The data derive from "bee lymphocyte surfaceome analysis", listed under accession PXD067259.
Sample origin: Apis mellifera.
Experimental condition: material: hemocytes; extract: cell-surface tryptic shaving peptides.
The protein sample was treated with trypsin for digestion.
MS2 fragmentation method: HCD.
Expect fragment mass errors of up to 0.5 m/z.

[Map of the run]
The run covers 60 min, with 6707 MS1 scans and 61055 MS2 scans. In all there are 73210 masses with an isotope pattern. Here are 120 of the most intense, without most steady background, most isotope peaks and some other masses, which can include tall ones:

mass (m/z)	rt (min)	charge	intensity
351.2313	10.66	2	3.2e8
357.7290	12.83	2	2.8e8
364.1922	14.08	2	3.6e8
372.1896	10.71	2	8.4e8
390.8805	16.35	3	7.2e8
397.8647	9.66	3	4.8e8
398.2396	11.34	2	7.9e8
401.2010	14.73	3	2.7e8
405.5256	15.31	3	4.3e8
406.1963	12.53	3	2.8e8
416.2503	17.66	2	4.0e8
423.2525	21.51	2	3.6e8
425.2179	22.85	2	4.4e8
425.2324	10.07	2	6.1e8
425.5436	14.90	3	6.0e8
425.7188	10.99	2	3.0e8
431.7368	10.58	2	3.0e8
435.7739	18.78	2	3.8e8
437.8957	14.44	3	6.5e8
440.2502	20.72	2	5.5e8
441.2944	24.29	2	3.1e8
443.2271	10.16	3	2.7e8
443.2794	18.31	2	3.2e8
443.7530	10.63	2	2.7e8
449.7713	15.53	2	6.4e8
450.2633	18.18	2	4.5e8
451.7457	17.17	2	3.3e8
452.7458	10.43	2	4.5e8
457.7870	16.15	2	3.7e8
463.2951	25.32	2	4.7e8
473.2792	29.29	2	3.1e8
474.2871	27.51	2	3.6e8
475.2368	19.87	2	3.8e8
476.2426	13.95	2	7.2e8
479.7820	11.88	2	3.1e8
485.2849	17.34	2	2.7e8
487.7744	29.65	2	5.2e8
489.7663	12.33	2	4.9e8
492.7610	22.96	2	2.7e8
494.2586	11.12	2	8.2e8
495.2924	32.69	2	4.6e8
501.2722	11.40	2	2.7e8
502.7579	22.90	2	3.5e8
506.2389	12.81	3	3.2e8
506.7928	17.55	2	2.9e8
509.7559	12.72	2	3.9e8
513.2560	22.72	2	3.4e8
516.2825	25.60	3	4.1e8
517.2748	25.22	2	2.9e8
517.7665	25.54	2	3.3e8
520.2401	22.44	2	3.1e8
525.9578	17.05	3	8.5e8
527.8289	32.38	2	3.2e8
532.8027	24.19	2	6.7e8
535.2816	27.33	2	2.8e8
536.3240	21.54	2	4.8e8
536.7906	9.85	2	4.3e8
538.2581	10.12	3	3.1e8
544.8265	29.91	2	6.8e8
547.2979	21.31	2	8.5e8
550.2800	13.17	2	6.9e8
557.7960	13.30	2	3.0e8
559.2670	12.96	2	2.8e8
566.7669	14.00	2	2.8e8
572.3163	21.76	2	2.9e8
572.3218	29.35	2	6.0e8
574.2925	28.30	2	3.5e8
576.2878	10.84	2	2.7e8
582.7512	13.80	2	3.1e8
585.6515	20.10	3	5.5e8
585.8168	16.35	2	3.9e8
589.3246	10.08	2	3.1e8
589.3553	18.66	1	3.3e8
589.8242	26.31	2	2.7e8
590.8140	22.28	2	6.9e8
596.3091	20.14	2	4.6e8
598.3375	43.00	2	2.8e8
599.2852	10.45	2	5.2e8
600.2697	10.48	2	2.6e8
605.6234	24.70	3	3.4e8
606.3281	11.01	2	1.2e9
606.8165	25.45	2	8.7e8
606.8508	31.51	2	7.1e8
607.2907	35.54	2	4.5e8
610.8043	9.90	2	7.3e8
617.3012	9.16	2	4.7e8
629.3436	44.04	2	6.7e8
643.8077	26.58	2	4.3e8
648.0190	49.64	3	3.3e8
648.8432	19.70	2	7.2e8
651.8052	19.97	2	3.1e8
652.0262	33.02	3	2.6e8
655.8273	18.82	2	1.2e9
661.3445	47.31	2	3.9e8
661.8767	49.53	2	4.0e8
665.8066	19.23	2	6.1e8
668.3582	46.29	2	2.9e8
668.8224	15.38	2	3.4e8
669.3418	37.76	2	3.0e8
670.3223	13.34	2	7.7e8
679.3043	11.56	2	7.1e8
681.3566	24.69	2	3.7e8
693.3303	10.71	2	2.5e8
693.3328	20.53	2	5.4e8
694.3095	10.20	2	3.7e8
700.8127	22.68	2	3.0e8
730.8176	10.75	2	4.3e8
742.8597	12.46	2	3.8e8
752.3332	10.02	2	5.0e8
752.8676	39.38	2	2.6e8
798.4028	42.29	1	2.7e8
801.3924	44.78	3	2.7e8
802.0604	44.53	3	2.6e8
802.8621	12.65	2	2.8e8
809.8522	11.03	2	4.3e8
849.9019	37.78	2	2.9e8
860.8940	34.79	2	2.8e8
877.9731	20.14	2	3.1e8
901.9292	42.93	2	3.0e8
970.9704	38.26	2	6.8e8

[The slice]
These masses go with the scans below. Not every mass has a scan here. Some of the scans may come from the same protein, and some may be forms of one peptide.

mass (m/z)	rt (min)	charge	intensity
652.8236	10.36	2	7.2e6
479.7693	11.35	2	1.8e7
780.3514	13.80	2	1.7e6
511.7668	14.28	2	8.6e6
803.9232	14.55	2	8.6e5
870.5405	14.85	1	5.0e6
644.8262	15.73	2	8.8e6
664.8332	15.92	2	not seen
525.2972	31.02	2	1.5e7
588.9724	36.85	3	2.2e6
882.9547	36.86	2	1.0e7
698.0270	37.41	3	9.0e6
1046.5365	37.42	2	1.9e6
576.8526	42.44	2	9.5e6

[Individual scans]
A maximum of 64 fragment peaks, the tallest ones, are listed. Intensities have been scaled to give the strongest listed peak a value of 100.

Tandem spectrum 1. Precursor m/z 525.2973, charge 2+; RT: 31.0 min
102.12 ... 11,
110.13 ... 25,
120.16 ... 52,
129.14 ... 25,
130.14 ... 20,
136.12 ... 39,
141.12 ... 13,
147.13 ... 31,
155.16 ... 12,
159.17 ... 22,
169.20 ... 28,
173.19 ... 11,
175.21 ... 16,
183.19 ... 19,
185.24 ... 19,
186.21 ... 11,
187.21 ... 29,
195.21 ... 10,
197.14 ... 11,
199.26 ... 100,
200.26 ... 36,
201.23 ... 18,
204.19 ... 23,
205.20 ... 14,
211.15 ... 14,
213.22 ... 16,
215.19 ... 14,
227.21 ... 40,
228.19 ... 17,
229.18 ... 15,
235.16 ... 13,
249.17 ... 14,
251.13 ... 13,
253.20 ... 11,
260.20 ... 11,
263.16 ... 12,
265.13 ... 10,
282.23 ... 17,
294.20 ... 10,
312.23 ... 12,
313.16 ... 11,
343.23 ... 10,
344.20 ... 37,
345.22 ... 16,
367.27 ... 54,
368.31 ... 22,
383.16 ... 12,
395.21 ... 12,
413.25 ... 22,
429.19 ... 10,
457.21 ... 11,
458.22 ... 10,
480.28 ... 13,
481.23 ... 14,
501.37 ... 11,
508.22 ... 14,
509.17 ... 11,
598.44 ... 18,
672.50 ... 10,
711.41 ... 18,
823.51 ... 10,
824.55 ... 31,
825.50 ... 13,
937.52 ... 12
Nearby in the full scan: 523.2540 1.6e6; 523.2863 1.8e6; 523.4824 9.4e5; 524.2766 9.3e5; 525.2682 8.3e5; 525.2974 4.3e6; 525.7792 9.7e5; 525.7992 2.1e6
Ranked matches:
1. ILIDDIYGK: 99%
Identified fragments:
mz,ion
129.14,y1-H2O
136.12,Imm-Y
147.13,y1
199.26,a2
204.19,y2
227.21,b2
312.23,a3
367.27,y3
480.28,y4
823.51,y7

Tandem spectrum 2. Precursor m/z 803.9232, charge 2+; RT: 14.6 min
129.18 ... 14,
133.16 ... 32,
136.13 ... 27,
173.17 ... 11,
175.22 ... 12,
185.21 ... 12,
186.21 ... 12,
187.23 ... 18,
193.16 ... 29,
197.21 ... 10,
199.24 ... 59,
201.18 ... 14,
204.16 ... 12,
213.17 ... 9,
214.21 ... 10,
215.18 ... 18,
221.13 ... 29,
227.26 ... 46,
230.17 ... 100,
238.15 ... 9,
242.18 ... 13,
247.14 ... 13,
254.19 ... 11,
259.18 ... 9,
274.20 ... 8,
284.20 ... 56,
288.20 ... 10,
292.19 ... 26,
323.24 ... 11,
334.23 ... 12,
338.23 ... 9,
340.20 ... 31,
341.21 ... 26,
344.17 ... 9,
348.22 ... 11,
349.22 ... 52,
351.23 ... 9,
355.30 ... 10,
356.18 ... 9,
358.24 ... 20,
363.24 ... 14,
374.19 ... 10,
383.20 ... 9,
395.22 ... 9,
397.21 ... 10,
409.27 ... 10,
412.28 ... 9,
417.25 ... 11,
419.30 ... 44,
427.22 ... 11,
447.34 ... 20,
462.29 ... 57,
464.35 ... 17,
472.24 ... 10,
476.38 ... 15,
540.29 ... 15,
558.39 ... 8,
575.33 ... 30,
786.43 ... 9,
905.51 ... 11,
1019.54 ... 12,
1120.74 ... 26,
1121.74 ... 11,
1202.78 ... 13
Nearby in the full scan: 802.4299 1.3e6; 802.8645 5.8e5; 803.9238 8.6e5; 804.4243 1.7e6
Ranked matches:
1. ITGSQTNTTQVLSTR: 90%
Identified fragments:
mz,ion
175.22,y1
187.23,a2
197.21,b2-H2O
215.18,b2
254.19,b3-H2O
259.18,y2-NH3
363.24,y3
476.38,y4
558.39,y5-NH3
575.33,y5
786.43,b8-NH3 or y7-H2O
905.51,y8
1019.54,y9
1120.74,y10
1121.74,y10 M+1

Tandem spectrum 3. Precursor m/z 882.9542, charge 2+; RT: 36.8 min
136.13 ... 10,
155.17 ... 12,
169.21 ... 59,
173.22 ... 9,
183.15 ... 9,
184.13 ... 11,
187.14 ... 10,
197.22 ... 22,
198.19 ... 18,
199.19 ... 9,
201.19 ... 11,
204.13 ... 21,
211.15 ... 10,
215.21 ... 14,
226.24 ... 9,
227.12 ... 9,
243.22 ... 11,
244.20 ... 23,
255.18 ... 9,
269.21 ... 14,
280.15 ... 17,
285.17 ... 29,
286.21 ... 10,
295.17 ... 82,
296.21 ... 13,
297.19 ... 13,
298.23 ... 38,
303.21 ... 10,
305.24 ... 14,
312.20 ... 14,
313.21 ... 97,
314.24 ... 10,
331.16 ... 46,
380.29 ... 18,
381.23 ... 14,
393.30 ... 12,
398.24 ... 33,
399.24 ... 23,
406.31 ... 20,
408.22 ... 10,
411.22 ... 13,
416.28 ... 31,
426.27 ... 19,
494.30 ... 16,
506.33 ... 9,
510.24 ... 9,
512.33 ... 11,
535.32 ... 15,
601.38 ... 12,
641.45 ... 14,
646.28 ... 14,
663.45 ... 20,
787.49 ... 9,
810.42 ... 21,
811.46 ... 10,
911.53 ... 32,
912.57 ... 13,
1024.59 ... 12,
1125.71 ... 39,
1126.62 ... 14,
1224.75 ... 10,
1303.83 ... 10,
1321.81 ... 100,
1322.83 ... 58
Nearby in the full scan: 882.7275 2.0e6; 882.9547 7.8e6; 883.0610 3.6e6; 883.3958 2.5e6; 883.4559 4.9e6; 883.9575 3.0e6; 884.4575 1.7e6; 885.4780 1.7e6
Ranked matches:
1. EGGSIPVTLTFQETTGK: 99%
Identified fragments:
mz,ion
169.21,b2-H2O
187.14,b2
204.13,y2
226.24,b3-H2O
244.20,b3
303.21,a4
305.24,y3
313.21,b4-H2O
331.16,b4
406.31,y4
416.28,a5
426.27,b5-H2O
535.32,y5
663.45,y6
810.42,y7
811.46,y7 M+1
911.53,y8
912.57,y8 M+1
1024.59,y9
1125.71,y10
1126.62,y10 M+1
1224.75,y11
1321.81,y12
1322.83,y12 M+1

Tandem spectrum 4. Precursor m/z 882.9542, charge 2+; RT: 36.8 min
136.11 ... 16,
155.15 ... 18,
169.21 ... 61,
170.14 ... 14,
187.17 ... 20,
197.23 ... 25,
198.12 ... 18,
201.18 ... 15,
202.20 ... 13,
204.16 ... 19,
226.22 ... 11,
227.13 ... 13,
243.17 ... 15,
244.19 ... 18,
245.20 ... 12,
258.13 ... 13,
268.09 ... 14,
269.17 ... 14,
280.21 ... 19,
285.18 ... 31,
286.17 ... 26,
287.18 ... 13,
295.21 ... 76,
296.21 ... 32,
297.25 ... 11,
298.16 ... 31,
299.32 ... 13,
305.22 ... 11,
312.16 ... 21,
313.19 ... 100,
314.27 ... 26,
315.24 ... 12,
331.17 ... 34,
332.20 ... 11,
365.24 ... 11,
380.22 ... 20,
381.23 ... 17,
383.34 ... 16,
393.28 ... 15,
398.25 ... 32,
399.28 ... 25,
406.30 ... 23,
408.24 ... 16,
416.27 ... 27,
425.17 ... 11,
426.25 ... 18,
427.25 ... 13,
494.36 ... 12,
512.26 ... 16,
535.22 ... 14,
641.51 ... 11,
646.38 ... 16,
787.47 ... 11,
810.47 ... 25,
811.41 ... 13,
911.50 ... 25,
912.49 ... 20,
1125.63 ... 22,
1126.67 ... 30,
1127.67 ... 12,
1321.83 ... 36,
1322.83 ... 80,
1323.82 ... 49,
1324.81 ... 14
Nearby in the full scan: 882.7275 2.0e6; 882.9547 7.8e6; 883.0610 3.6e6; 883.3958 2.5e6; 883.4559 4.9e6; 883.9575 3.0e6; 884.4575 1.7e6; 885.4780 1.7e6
Same precursor as scan 3 and at about the same time. The peaks in common include that scan's y2, y3, y4, y5, y7, y8, y10 and y12.
Ranked matches:
1. EGGSIPVTLTFQETTGK: 99%
Identified fragments:
mz,ion
169.21,b2-H2O
187.17,b2
204.16,y2
226.22,b3-H2O
244.19,b3
305.22,y3
313.19,b4-H2O
331.17,b4
406.30,y4
416.27,a5
426.25,b5-H2O
535.22,y5
646.38,y6-NH3
810.47,y7
811.41,y7 M+1
911.50,y8
1125.63,y10
1321.83,y12

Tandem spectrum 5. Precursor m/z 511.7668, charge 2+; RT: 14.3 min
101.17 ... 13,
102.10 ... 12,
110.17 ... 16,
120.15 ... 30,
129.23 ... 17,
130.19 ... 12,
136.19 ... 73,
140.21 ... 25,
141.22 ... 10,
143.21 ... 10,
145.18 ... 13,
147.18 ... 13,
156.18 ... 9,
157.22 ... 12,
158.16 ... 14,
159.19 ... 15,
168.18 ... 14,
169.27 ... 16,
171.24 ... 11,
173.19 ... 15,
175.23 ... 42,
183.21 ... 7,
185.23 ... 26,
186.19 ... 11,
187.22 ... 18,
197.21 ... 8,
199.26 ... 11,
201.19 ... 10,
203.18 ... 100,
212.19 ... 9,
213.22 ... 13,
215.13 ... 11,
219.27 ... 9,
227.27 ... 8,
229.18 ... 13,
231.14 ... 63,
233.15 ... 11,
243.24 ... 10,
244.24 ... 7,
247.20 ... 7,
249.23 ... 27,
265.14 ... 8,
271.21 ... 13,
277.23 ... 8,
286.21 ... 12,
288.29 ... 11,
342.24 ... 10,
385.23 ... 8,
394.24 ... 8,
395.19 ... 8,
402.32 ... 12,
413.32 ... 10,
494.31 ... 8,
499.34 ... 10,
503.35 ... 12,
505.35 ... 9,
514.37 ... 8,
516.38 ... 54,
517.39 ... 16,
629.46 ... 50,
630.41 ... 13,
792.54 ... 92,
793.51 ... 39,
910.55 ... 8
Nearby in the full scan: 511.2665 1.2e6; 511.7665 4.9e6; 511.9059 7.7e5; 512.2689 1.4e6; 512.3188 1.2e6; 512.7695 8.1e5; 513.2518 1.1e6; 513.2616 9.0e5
Ranked matches:
1. TEYINNLR: 99%
Identified fragments:
mz,ion
136.19,Imm-Y
157.22,y1-H2O
158.16,y1-NH3
175.23,y1
203.18,a2
213.22,b2-H2O
231.14,b2
271.21,y2-NH3
288.29,y2
385.23,y3-NH3
394.24,b3
402.32,y3
499.34,y4-NH3
516.38,y4
517.39,y4 M+1
629.46,y5
630.41,y5 M+1
792.54,y6
793.51,y6 M+1

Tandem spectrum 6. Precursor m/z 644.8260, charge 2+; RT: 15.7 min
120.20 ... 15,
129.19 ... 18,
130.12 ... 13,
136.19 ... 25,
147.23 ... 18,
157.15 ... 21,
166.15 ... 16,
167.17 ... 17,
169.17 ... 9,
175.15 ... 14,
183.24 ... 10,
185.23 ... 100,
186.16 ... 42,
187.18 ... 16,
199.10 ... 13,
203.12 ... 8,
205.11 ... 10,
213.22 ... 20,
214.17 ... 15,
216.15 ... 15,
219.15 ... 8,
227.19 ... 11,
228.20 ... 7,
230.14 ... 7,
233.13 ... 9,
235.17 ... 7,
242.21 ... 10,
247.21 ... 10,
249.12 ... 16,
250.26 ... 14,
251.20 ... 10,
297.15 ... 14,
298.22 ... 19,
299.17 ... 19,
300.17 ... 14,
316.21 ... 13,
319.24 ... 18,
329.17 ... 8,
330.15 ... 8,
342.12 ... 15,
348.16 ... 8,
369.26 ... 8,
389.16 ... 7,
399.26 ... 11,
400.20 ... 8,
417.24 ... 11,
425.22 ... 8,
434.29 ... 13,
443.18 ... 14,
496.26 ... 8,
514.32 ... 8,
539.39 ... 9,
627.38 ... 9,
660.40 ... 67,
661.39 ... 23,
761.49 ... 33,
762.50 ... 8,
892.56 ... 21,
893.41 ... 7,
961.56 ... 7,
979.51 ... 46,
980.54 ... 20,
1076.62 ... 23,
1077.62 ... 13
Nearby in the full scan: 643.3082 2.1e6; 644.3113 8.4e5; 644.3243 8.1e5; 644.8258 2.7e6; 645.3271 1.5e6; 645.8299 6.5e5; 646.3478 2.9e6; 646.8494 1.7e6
Ranked matches:
1. IVPSMTPEDTAK: 99%
Identified fragments:
mz,ion
129.19,y1-H2O
147.23,y1
185.23,a2
213.22,b2
319.24,y3
369.26,a4
417.24,y4-NH3
434.29,y4
660.40,y6
661.39,y6 M+1
761.49,y7
762.50,y7 M+1
892.56,y8
893.41,y8 M+1
961.56,y9-H2O
979.51,y9
980.54,y9 M+1
1076.62,y10
1077.62,y10 M+1

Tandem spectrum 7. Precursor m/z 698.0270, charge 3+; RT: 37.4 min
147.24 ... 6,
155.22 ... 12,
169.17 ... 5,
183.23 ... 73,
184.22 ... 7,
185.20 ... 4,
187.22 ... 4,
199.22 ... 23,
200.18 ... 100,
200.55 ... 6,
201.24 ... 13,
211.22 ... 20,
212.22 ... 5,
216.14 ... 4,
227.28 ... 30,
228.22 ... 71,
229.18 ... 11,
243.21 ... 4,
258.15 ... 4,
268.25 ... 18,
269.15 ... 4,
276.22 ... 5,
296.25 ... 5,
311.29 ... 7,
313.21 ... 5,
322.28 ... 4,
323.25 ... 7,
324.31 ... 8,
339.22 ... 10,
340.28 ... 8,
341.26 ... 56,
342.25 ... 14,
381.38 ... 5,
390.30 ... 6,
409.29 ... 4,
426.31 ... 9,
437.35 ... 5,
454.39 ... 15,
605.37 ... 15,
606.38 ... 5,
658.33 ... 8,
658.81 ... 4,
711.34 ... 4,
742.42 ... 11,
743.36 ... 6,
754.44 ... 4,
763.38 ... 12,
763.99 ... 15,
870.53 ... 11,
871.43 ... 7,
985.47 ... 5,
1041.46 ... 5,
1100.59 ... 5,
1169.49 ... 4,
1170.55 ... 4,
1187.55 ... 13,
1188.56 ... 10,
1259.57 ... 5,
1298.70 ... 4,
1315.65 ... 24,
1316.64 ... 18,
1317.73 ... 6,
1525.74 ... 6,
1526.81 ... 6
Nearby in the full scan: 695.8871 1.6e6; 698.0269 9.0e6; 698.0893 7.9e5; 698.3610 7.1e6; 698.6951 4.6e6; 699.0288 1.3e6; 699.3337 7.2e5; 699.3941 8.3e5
Ranked matches:
1. NIILLPIGASDDGAHSQNEK: 99%
Identified fragments:
mz,ion
147.24,y1
200.18,a2
211.22,b2-NH3
228.22,b2
258.15,y2-H2O
276.22,y2
313.21,a3
323.25,b3-H2O
324.31,b3-NH3
341.26,b3
390.30,y3
426.31,a4
437.35,b4-NH3
454.39,b4
605.37,y5
606.38,y5 M+1
658.33,y13^2+
742.42,y6
743.36,y6 M+1
754.44,y15-H2O^2+
763.38,y15^2+
870.53,y8
871.43,y8 M+1
985.47,y9
1100.59,y10
1170.55,y11-NH3
1187.55,y11
1188.56,y11 M+1
1315.65,y13
1316.64,y13 M+1
1525.74,y15
1526.81,y15 M+1

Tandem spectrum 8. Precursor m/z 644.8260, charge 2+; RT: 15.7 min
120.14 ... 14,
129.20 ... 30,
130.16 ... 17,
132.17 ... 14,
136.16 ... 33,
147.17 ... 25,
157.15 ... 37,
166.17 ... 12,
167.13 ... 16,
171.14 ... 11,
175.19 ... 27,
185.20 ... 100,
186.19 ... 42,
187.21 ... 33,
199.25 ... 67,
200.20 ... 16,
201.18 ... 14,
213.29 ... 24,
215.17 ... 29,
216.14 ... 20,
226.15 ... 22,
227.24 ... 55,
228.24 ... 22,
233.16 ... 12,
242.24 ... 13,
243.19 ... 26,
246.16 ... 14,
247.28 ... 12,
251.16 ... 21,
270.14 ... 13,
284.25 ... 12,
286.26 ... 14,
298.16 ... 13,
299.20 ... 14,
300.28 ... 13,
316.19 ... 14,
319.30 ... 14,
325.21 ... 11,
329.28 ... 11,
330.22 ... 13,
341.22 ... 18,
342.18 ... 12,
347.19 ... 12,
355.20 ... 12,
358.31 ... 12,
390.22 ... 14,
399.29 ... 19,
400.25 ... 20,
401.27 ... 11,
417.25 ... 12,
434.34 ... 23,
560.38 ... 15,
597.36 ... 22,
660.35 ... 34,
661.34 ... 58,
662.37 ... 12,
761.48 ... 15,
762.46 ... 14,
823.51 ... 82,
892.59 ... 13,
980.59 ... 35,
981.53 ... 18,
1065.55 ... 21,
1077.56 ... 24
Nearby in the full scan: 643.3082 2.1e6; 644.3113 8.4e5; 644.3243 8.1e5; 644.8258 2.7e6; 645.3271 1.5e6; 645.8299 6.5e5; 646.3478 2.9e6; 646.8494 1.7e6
Same precursor as scan 6 and at about the same time. The peaks in common include that scan's b2, y1, y3, y4, y6, y7 and y8.
Ranked matches:
1. IVPSMTPEDTAK: 99%
Identified fragments:
mz,ion
129.20,y1-H2O
147.17,y1
185.20,a2
213.29,b2
319.30,y3
417.25,y4-NH3
434.34,y4
660.35,y6
761.48,y7
892.59,y8

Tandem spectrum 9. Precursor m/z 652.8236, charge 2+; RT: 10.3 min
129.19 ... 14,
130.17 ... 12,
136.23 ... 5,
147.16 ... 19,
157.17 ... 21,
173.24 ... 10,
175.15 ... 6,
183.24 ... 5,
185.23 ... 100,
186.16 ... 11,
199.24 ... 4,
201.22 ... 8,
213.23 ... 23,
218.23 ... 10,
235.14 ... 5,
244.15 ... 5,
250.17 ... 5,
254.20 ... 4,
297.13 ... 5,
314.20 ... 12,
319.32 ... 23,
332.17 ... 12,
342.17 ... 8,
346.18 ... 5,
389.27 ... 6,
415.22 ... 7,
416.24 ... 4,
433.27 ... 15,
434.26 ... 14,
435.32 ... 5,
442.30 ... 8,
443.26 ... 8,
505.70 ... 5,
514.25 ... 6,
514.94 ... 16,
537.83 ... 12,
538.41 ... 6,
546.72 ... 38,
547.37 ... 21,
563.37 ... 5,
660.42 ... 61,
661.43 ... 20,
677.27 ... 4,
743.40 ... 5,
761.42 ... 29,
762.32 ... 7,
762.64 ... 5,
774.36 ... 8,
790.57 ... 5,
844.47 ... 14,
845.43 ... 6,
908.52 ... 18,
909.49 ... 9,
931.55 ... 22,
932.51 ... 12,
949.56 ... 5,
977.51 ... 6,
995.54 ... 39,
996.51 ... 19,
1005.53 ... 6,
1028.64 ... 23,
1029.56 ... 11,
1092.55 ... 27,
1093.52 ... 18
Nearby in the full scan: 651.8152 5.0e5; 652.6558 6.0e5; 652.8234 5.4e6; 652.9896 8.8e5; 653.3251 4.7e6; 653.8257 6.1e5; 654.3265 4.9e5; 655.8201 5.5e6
Against scan 6, this peptide measures about 16.00 Da heavier. The peaks in common include scan 6's b2, y1, y3, y4, y6 and y7. Moved by the same mass: that scan's y8 to 908.52, y9 to 995.54, y10 to 1092.55.
Ranked matches:
1. IVPSM[Oxidation]TPEDTAK: 99%
Identified fragments:
mz,ion
129.19,y1-H2O
147.16,y1
185.23,a2
201.22,y2-NH3
213.23,b2
218.23,y2
319.32,y3
434.26,y4
435.32,y4 M+1
537.83,y10-H2O^2+
546.72,y10^2+
563.37,y5
660.42,y6
661.43,y6 M+1
743.40,y7-H2O
761.42,y7
762.32,y7 M+1
908.52,y8
909.49,y8 M+1
977.51,y9-H2O
995.54,y9
996.51,y9 M+1
1092.55,y10
1093.52,y10 M+1

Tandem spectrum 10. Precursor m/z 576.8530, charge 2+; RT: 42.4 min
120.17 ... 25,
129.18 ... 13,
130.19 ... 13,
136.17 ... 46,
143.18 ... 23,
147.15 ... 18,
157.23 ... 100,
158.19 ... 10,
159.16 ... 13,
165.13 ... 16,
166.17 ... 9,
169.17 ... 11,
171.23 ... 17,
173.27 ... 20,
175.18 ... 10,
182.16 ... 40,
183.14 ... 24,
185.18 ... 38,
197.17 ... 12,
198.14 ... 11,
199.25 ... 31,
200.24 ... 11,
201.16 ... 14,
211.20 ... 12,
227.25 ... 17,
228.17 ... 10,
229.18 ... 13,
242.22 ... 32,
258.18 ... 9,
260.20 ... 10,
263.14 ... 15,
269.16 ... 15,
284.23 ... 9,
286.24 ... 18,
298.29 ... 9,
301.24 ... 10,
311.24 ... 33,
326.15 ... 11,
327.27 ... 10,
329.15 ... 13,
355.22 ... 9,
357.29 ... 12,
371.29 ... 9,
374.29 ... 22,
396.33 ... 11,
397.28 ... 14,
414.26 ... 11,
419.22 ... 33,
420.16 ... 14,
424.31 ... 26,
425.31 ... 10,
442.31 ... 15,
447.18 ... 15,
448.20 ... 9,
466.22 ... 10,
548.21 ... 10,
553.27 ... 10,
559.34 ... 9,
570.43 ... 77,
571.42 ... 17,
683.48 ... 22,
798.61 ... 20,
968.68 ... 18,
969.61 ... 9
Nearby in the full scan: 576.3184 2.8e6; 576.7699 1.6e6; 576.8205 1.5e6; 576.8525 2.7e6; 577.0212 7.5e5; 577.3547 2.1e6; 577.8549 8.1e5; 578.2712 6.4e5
Ranked matches:
1. AIGIDIPVNLK: 99%
Identified fragments:
mz,ion
129.18,y1-H2O
130.19,y1-NH3
147.15,y1
157.23,a2
185.18,b2
242.22,b3
260.20,y2
355.22,b4
357.29,y3-NH3
374.29,y3
570.43,y5
571.42,y5 M+1
683.48,y6
798.61,y7
968.68,y9
969.61,y9 M+1

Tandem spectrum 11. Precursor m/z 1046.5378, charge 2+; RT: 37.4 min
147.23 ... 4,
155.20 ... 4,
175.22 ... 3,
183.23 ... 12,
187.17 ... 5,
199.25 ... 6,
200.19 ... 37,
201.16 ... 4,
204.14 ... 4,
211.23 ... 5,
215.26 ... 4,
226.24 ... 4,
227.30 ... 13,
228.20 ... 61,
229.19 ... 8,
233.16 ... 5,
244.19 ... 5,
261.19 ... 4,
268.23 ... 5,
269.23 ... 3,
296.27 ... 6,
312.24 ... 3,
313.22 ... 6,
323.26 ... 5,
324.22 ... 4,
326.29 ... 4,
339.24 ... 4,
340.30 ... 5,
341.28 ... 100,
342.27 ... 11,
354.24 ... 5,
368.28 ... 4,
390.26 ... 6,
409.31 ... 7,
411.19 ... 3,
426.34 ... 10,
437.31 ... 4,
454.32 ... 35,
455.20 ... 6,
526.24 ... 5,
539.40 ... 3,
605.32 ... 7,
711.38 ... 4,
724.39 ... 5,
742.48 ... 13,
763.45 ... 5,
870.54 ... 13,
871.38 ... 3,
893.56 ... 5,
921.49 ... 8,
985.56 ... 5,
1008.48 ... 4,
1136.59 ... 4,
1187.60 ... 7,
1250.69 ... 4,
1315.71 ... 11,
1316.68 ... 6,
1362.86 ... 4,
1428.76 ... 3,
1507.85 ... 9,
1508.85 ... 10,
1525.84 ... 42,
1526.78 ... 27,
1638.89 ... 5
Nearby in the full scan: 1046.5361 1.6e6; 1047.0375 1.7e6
The same neutral mass as scan 7, at another charge and at about the same time. Shared peaks include that scan's y5, y6, y8, y9, y11, y13, y15 and y15^2+.
Ranked matches:
1. NIILLPIGASDDGAHSQNEK: 98%
Identified fragments:
mz,ion
147.23,y1
200.19,a2
211.23,b2-NH3
228.20,b2
313.22,a3
323.26,b3-H2O
341.28,b3
390.26,y3
426.34,a4
437.31,b4-NH3
454.32,b4
455.20,b4 M+1
539.40,a5
605.32,y5
724.39,y6-H2O
742.48,y6
763.45,y15^2+
870.54,y8
871.38,y8 M+1
985.56,y9
1187.60,y11
1315.71,y13
1316.68,y13 M+1
1428.76,y14
1507.85,y15-H2O
1508.85,y15-NH3
1525.84,y15
1526.78,y15 M+1
1638.89,y16

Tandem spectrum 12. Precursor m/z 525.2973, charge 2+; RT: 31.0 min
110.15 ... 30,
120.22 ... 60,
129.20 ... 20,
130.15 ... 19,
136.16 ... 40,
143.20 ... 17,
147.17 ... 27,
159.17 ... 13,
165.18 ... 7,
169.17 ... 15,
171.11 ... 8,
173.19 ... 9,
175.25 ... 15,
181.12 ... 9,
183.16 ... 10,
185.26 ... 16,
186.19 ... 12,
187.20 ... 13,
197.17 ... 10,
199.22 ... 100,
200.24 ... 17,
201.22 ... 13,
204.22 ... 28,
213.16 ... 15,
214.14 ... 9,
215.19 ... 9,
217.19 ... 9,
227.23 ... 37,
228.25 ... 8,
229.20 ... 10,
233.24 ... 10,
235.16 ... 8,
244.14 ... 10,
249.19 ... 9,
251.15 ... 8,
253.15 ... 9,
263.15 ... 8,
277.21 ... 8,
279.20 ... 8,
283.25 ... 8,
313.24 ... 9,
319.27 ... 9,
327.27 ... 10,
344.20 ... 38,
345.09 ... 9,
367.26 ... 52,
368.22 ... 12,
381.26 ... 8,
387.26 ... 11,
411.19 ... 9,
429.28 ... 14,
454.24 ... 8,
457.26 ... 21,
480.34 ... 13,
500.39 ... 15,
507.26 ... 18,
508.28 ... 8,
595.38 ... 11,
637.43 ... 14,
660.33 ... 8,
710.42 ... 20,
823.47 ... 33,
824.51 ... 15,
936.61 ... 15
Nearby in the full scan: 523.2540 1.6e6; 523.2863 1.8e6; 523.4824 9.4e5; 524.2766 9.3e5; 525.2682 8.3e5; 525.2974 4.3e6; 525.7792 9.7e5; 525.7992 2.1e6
The same precursor as scan 1 and at about the same time. Shared peaks include scan 1's b2, y1, y2, y3, y4 and y7.
Ranked matches:
1. ILIDDIYGK: 99%
Identified fragments:
mz,ion
129.20,y1-H2O
136.16,Imm-Y
147.17,y1
187.20,y2-NH3
199.22,a2
204.22,y2
227.23,b2
367.26,y3
368.22,y3 M+1
480.34,y4
595.38,y5
710.42,y6
823.47,y7
824.51,y7 M+1
936.61,y8

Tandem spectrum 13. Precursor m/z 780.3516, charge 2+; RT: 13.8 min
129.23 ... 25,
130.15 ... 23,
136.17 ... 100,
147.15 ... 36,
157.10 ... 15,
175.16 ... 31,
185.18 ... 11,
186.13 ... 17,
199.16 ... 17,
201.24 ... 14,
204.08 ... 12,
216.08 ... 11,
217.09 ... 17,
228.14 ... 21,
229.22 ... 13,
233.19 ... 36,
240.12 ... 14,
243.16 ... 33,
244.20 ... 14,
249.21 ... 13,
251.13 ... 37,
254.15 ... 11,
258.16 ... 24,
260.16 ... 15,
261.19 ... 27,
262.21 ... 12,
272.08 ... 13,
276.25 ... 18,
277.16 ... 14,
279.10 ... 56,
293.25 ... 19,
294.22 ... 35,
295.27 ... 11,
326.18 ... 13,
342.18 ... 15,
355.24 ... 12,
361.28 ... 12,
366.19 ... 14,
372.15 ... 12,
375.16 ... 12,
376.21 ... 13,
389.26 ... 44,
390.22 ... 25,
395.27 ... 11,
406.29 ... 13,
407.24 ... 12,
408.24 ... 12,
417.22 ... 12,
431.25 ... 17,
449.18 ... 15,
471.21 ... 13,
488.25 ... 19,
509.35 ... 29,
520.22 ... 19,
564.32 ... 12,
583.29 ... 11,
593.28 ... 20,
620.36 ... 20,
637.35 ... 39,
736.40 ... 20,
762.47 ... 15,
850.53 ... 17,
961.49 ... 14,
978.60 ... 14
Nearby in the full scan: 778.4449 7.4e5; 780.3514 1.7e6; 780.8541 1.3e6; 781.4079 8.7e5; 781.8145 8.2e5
Ranked matches:
1. YDSSEQNVQNTFK: 99%
Identified fragments:
mz,ion
147.15,y1
251.13,a2
261.19,b2-H2O
276.25,y2-H2O
279.10,b2
294.22,y2
366.19,b3
395.27,y3
509.35,y4
564.32,b5-H2O
620.36,y5-NH3
637.35,y5
736.40,y6
850.53,y7
961.49,y8-NH3
978.60,y8

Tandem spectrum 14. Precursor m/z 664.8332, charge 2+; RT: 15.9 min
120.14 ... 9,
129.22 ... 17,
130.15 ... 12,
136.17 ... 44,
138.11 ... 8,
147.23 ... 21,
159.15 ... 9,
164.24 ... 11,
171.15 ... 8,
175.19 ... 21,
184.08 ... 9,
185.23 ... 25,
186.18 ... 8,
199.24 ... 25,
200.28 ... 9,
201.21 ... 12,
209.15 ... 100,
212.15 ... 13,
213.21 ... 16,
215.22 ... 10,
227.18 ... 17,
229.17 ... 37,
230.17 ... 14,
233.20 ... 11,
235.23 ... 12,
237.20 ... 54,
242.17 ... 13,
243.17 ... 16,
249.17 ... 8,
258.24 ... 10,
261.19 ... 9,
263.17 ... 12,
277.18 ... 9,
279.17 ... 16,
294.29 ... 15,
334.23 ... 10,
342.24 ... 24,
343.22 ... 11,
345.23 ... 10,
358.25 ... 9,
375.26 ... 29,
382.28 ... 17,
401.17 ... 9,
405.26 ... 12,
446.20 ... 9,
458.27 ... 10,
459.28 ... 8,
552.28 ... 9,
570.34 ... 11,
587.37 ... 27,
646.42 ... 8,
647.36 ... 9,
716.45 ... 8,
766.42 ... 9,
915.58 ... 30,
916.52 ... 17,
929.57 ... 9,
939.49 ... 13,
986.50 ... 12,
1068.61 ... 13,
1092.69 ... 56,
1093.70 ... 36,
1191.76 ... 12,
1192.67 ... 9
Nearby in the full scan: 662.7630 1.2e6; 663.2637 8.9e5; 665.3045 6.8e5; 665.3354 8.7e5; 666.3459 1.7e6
Ranked matches:
1. HVYNVEPDLSR: 99%
Identified fragments:
mz,ion
136.17,Imm-Y
175.19,y1
209.15,a2
237.20,b2
294.29,y5^2+
358.25,y3-NH3
375.26,y3
382.28,b3-H2O
570.34,y5-NH3
587.37,y5
716.45,y6
929.57,y8
1092.69,y9
1093.70,y9 M+1
1191.76,y10
1192.67,y10 M+1

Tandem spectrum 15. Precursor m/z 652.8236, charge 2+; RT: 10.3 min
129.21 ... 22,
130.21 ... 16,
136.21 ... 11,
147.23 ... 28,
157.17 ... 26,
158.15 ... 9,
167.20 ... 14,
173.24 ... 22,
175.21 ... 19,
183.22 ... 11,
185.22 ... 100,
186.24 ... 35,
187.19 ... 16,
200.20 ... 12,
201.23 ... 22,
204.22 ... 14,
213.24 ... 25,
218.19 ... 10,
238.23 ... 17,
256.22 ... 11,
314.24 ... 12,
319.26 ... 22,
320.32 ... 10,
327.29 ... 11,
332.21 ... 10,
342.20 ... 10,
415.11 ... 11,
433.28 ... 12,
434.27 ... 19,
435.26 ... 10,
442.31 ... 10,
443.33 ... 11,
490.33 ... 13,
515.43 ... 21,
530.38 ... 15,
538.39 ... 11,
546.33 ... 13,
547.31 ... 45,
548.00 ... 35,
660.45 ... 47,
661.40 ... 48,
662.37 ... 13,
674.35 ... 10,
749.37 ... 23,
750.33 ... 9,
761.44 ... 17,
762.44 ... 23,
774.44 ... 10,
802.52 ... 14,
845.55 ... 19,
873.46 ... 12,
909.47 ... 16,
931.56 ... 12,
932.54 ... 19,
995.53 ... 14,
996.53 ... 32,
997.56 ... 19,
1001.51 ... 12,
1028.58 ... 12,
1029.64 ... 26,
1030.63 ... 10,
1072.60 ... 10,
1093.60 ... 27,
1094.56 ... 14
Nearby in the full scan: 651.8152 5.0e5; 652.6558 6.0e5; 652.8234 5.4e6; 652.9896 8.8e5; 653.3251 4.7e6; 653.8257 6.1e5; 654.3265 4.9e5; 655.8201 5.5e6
The same precursor as scan 9 and at about the same time. Recurring here: scan 9's b2, y1, y2, y3, y4, y6, y7 and y9.
Ranked matches:
1. IVPSM[Oxidation]TPEDTAK: 99%
Identified fragments:
mz,ion
129.21,y1-H2O
147.23,y1
185.22,a2
200.20,y2-H2O
201.23,y2-NH3
213.24,b2
218.19,y2
319.26,y3
434.27,y4
546.33,y5-NH3
660.45,y6
761.44,y7
995.53,y9

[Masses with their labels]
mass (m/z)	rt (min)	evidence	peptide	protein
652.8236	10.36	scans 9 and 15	IVPSM[Oxidation]TPEDTAK	Cytosolic non-specific dipeptidase (A0A7M7R5Q5)
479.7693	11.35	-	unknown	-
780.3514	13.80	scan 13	YDSSEQNVQNTFK	YLP motif-containing protein 1 (A0A7M7MNG7)
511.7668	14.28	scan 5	TEYINNLR	Cytosolic non-specific dipeptidase (A0A7M7R5Q5)
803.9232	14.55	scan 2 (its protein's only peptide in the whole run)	ITGSQTNTTQVLSTR	Uncharacterized protein LOC100577280 (A0A7M7SPR3) (rests on one peptide)
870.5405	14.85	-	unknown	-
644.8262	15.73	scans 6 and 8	IVPSMTPEDTAK	Cytosolic non-specific dipeptidase (A0A7M7R5Q5)
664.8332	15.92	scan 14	HVYNVEPDLSR	Cytosolic non-specific dipeptidase (A0A7M7R5Q5)
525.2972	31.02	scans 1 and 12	ILIDDIYGK	Cytosolic non-specific dipeptidase (A0A7M7R5Q5)
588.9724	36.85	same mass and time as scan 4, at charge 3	EGGSIPVTLTFQETTGK	Cytosolic non-specific dipeptidase (A0A7M7R5Q5)
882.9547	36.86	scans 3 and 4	EGGSIPVTLTFQETTGK	Cytosolic non-specific dipeptidase (A0A7M7R5Q5)
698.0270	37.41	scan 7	NIILLPIGASDDGAHSQNEK	Cytosolic non-specific dipeptidase (A0A7M7R5Q5)
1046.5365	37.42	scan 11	NIILLPIGASDDGAHSQNEK	Cytosolic non-specific dipeptidase (A0A7M7R5Q5)
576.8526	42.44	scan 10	AIGIDIPVNLK	Cytosolic non-specific dipeptidase (A0A7M7R5Q5)

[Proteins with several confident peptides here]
- Scans 1, 3, 4, 5, 6, 7, 8, 9, 10, 11, 12, 14 and 15: 7 peptides of Cytosolic non-specific dipeptidase (412393, A0A7M7R5Q5). These scans cover residues 21-28, 154-164, 262-270, 350-361 and 409-456 of its 481 residues.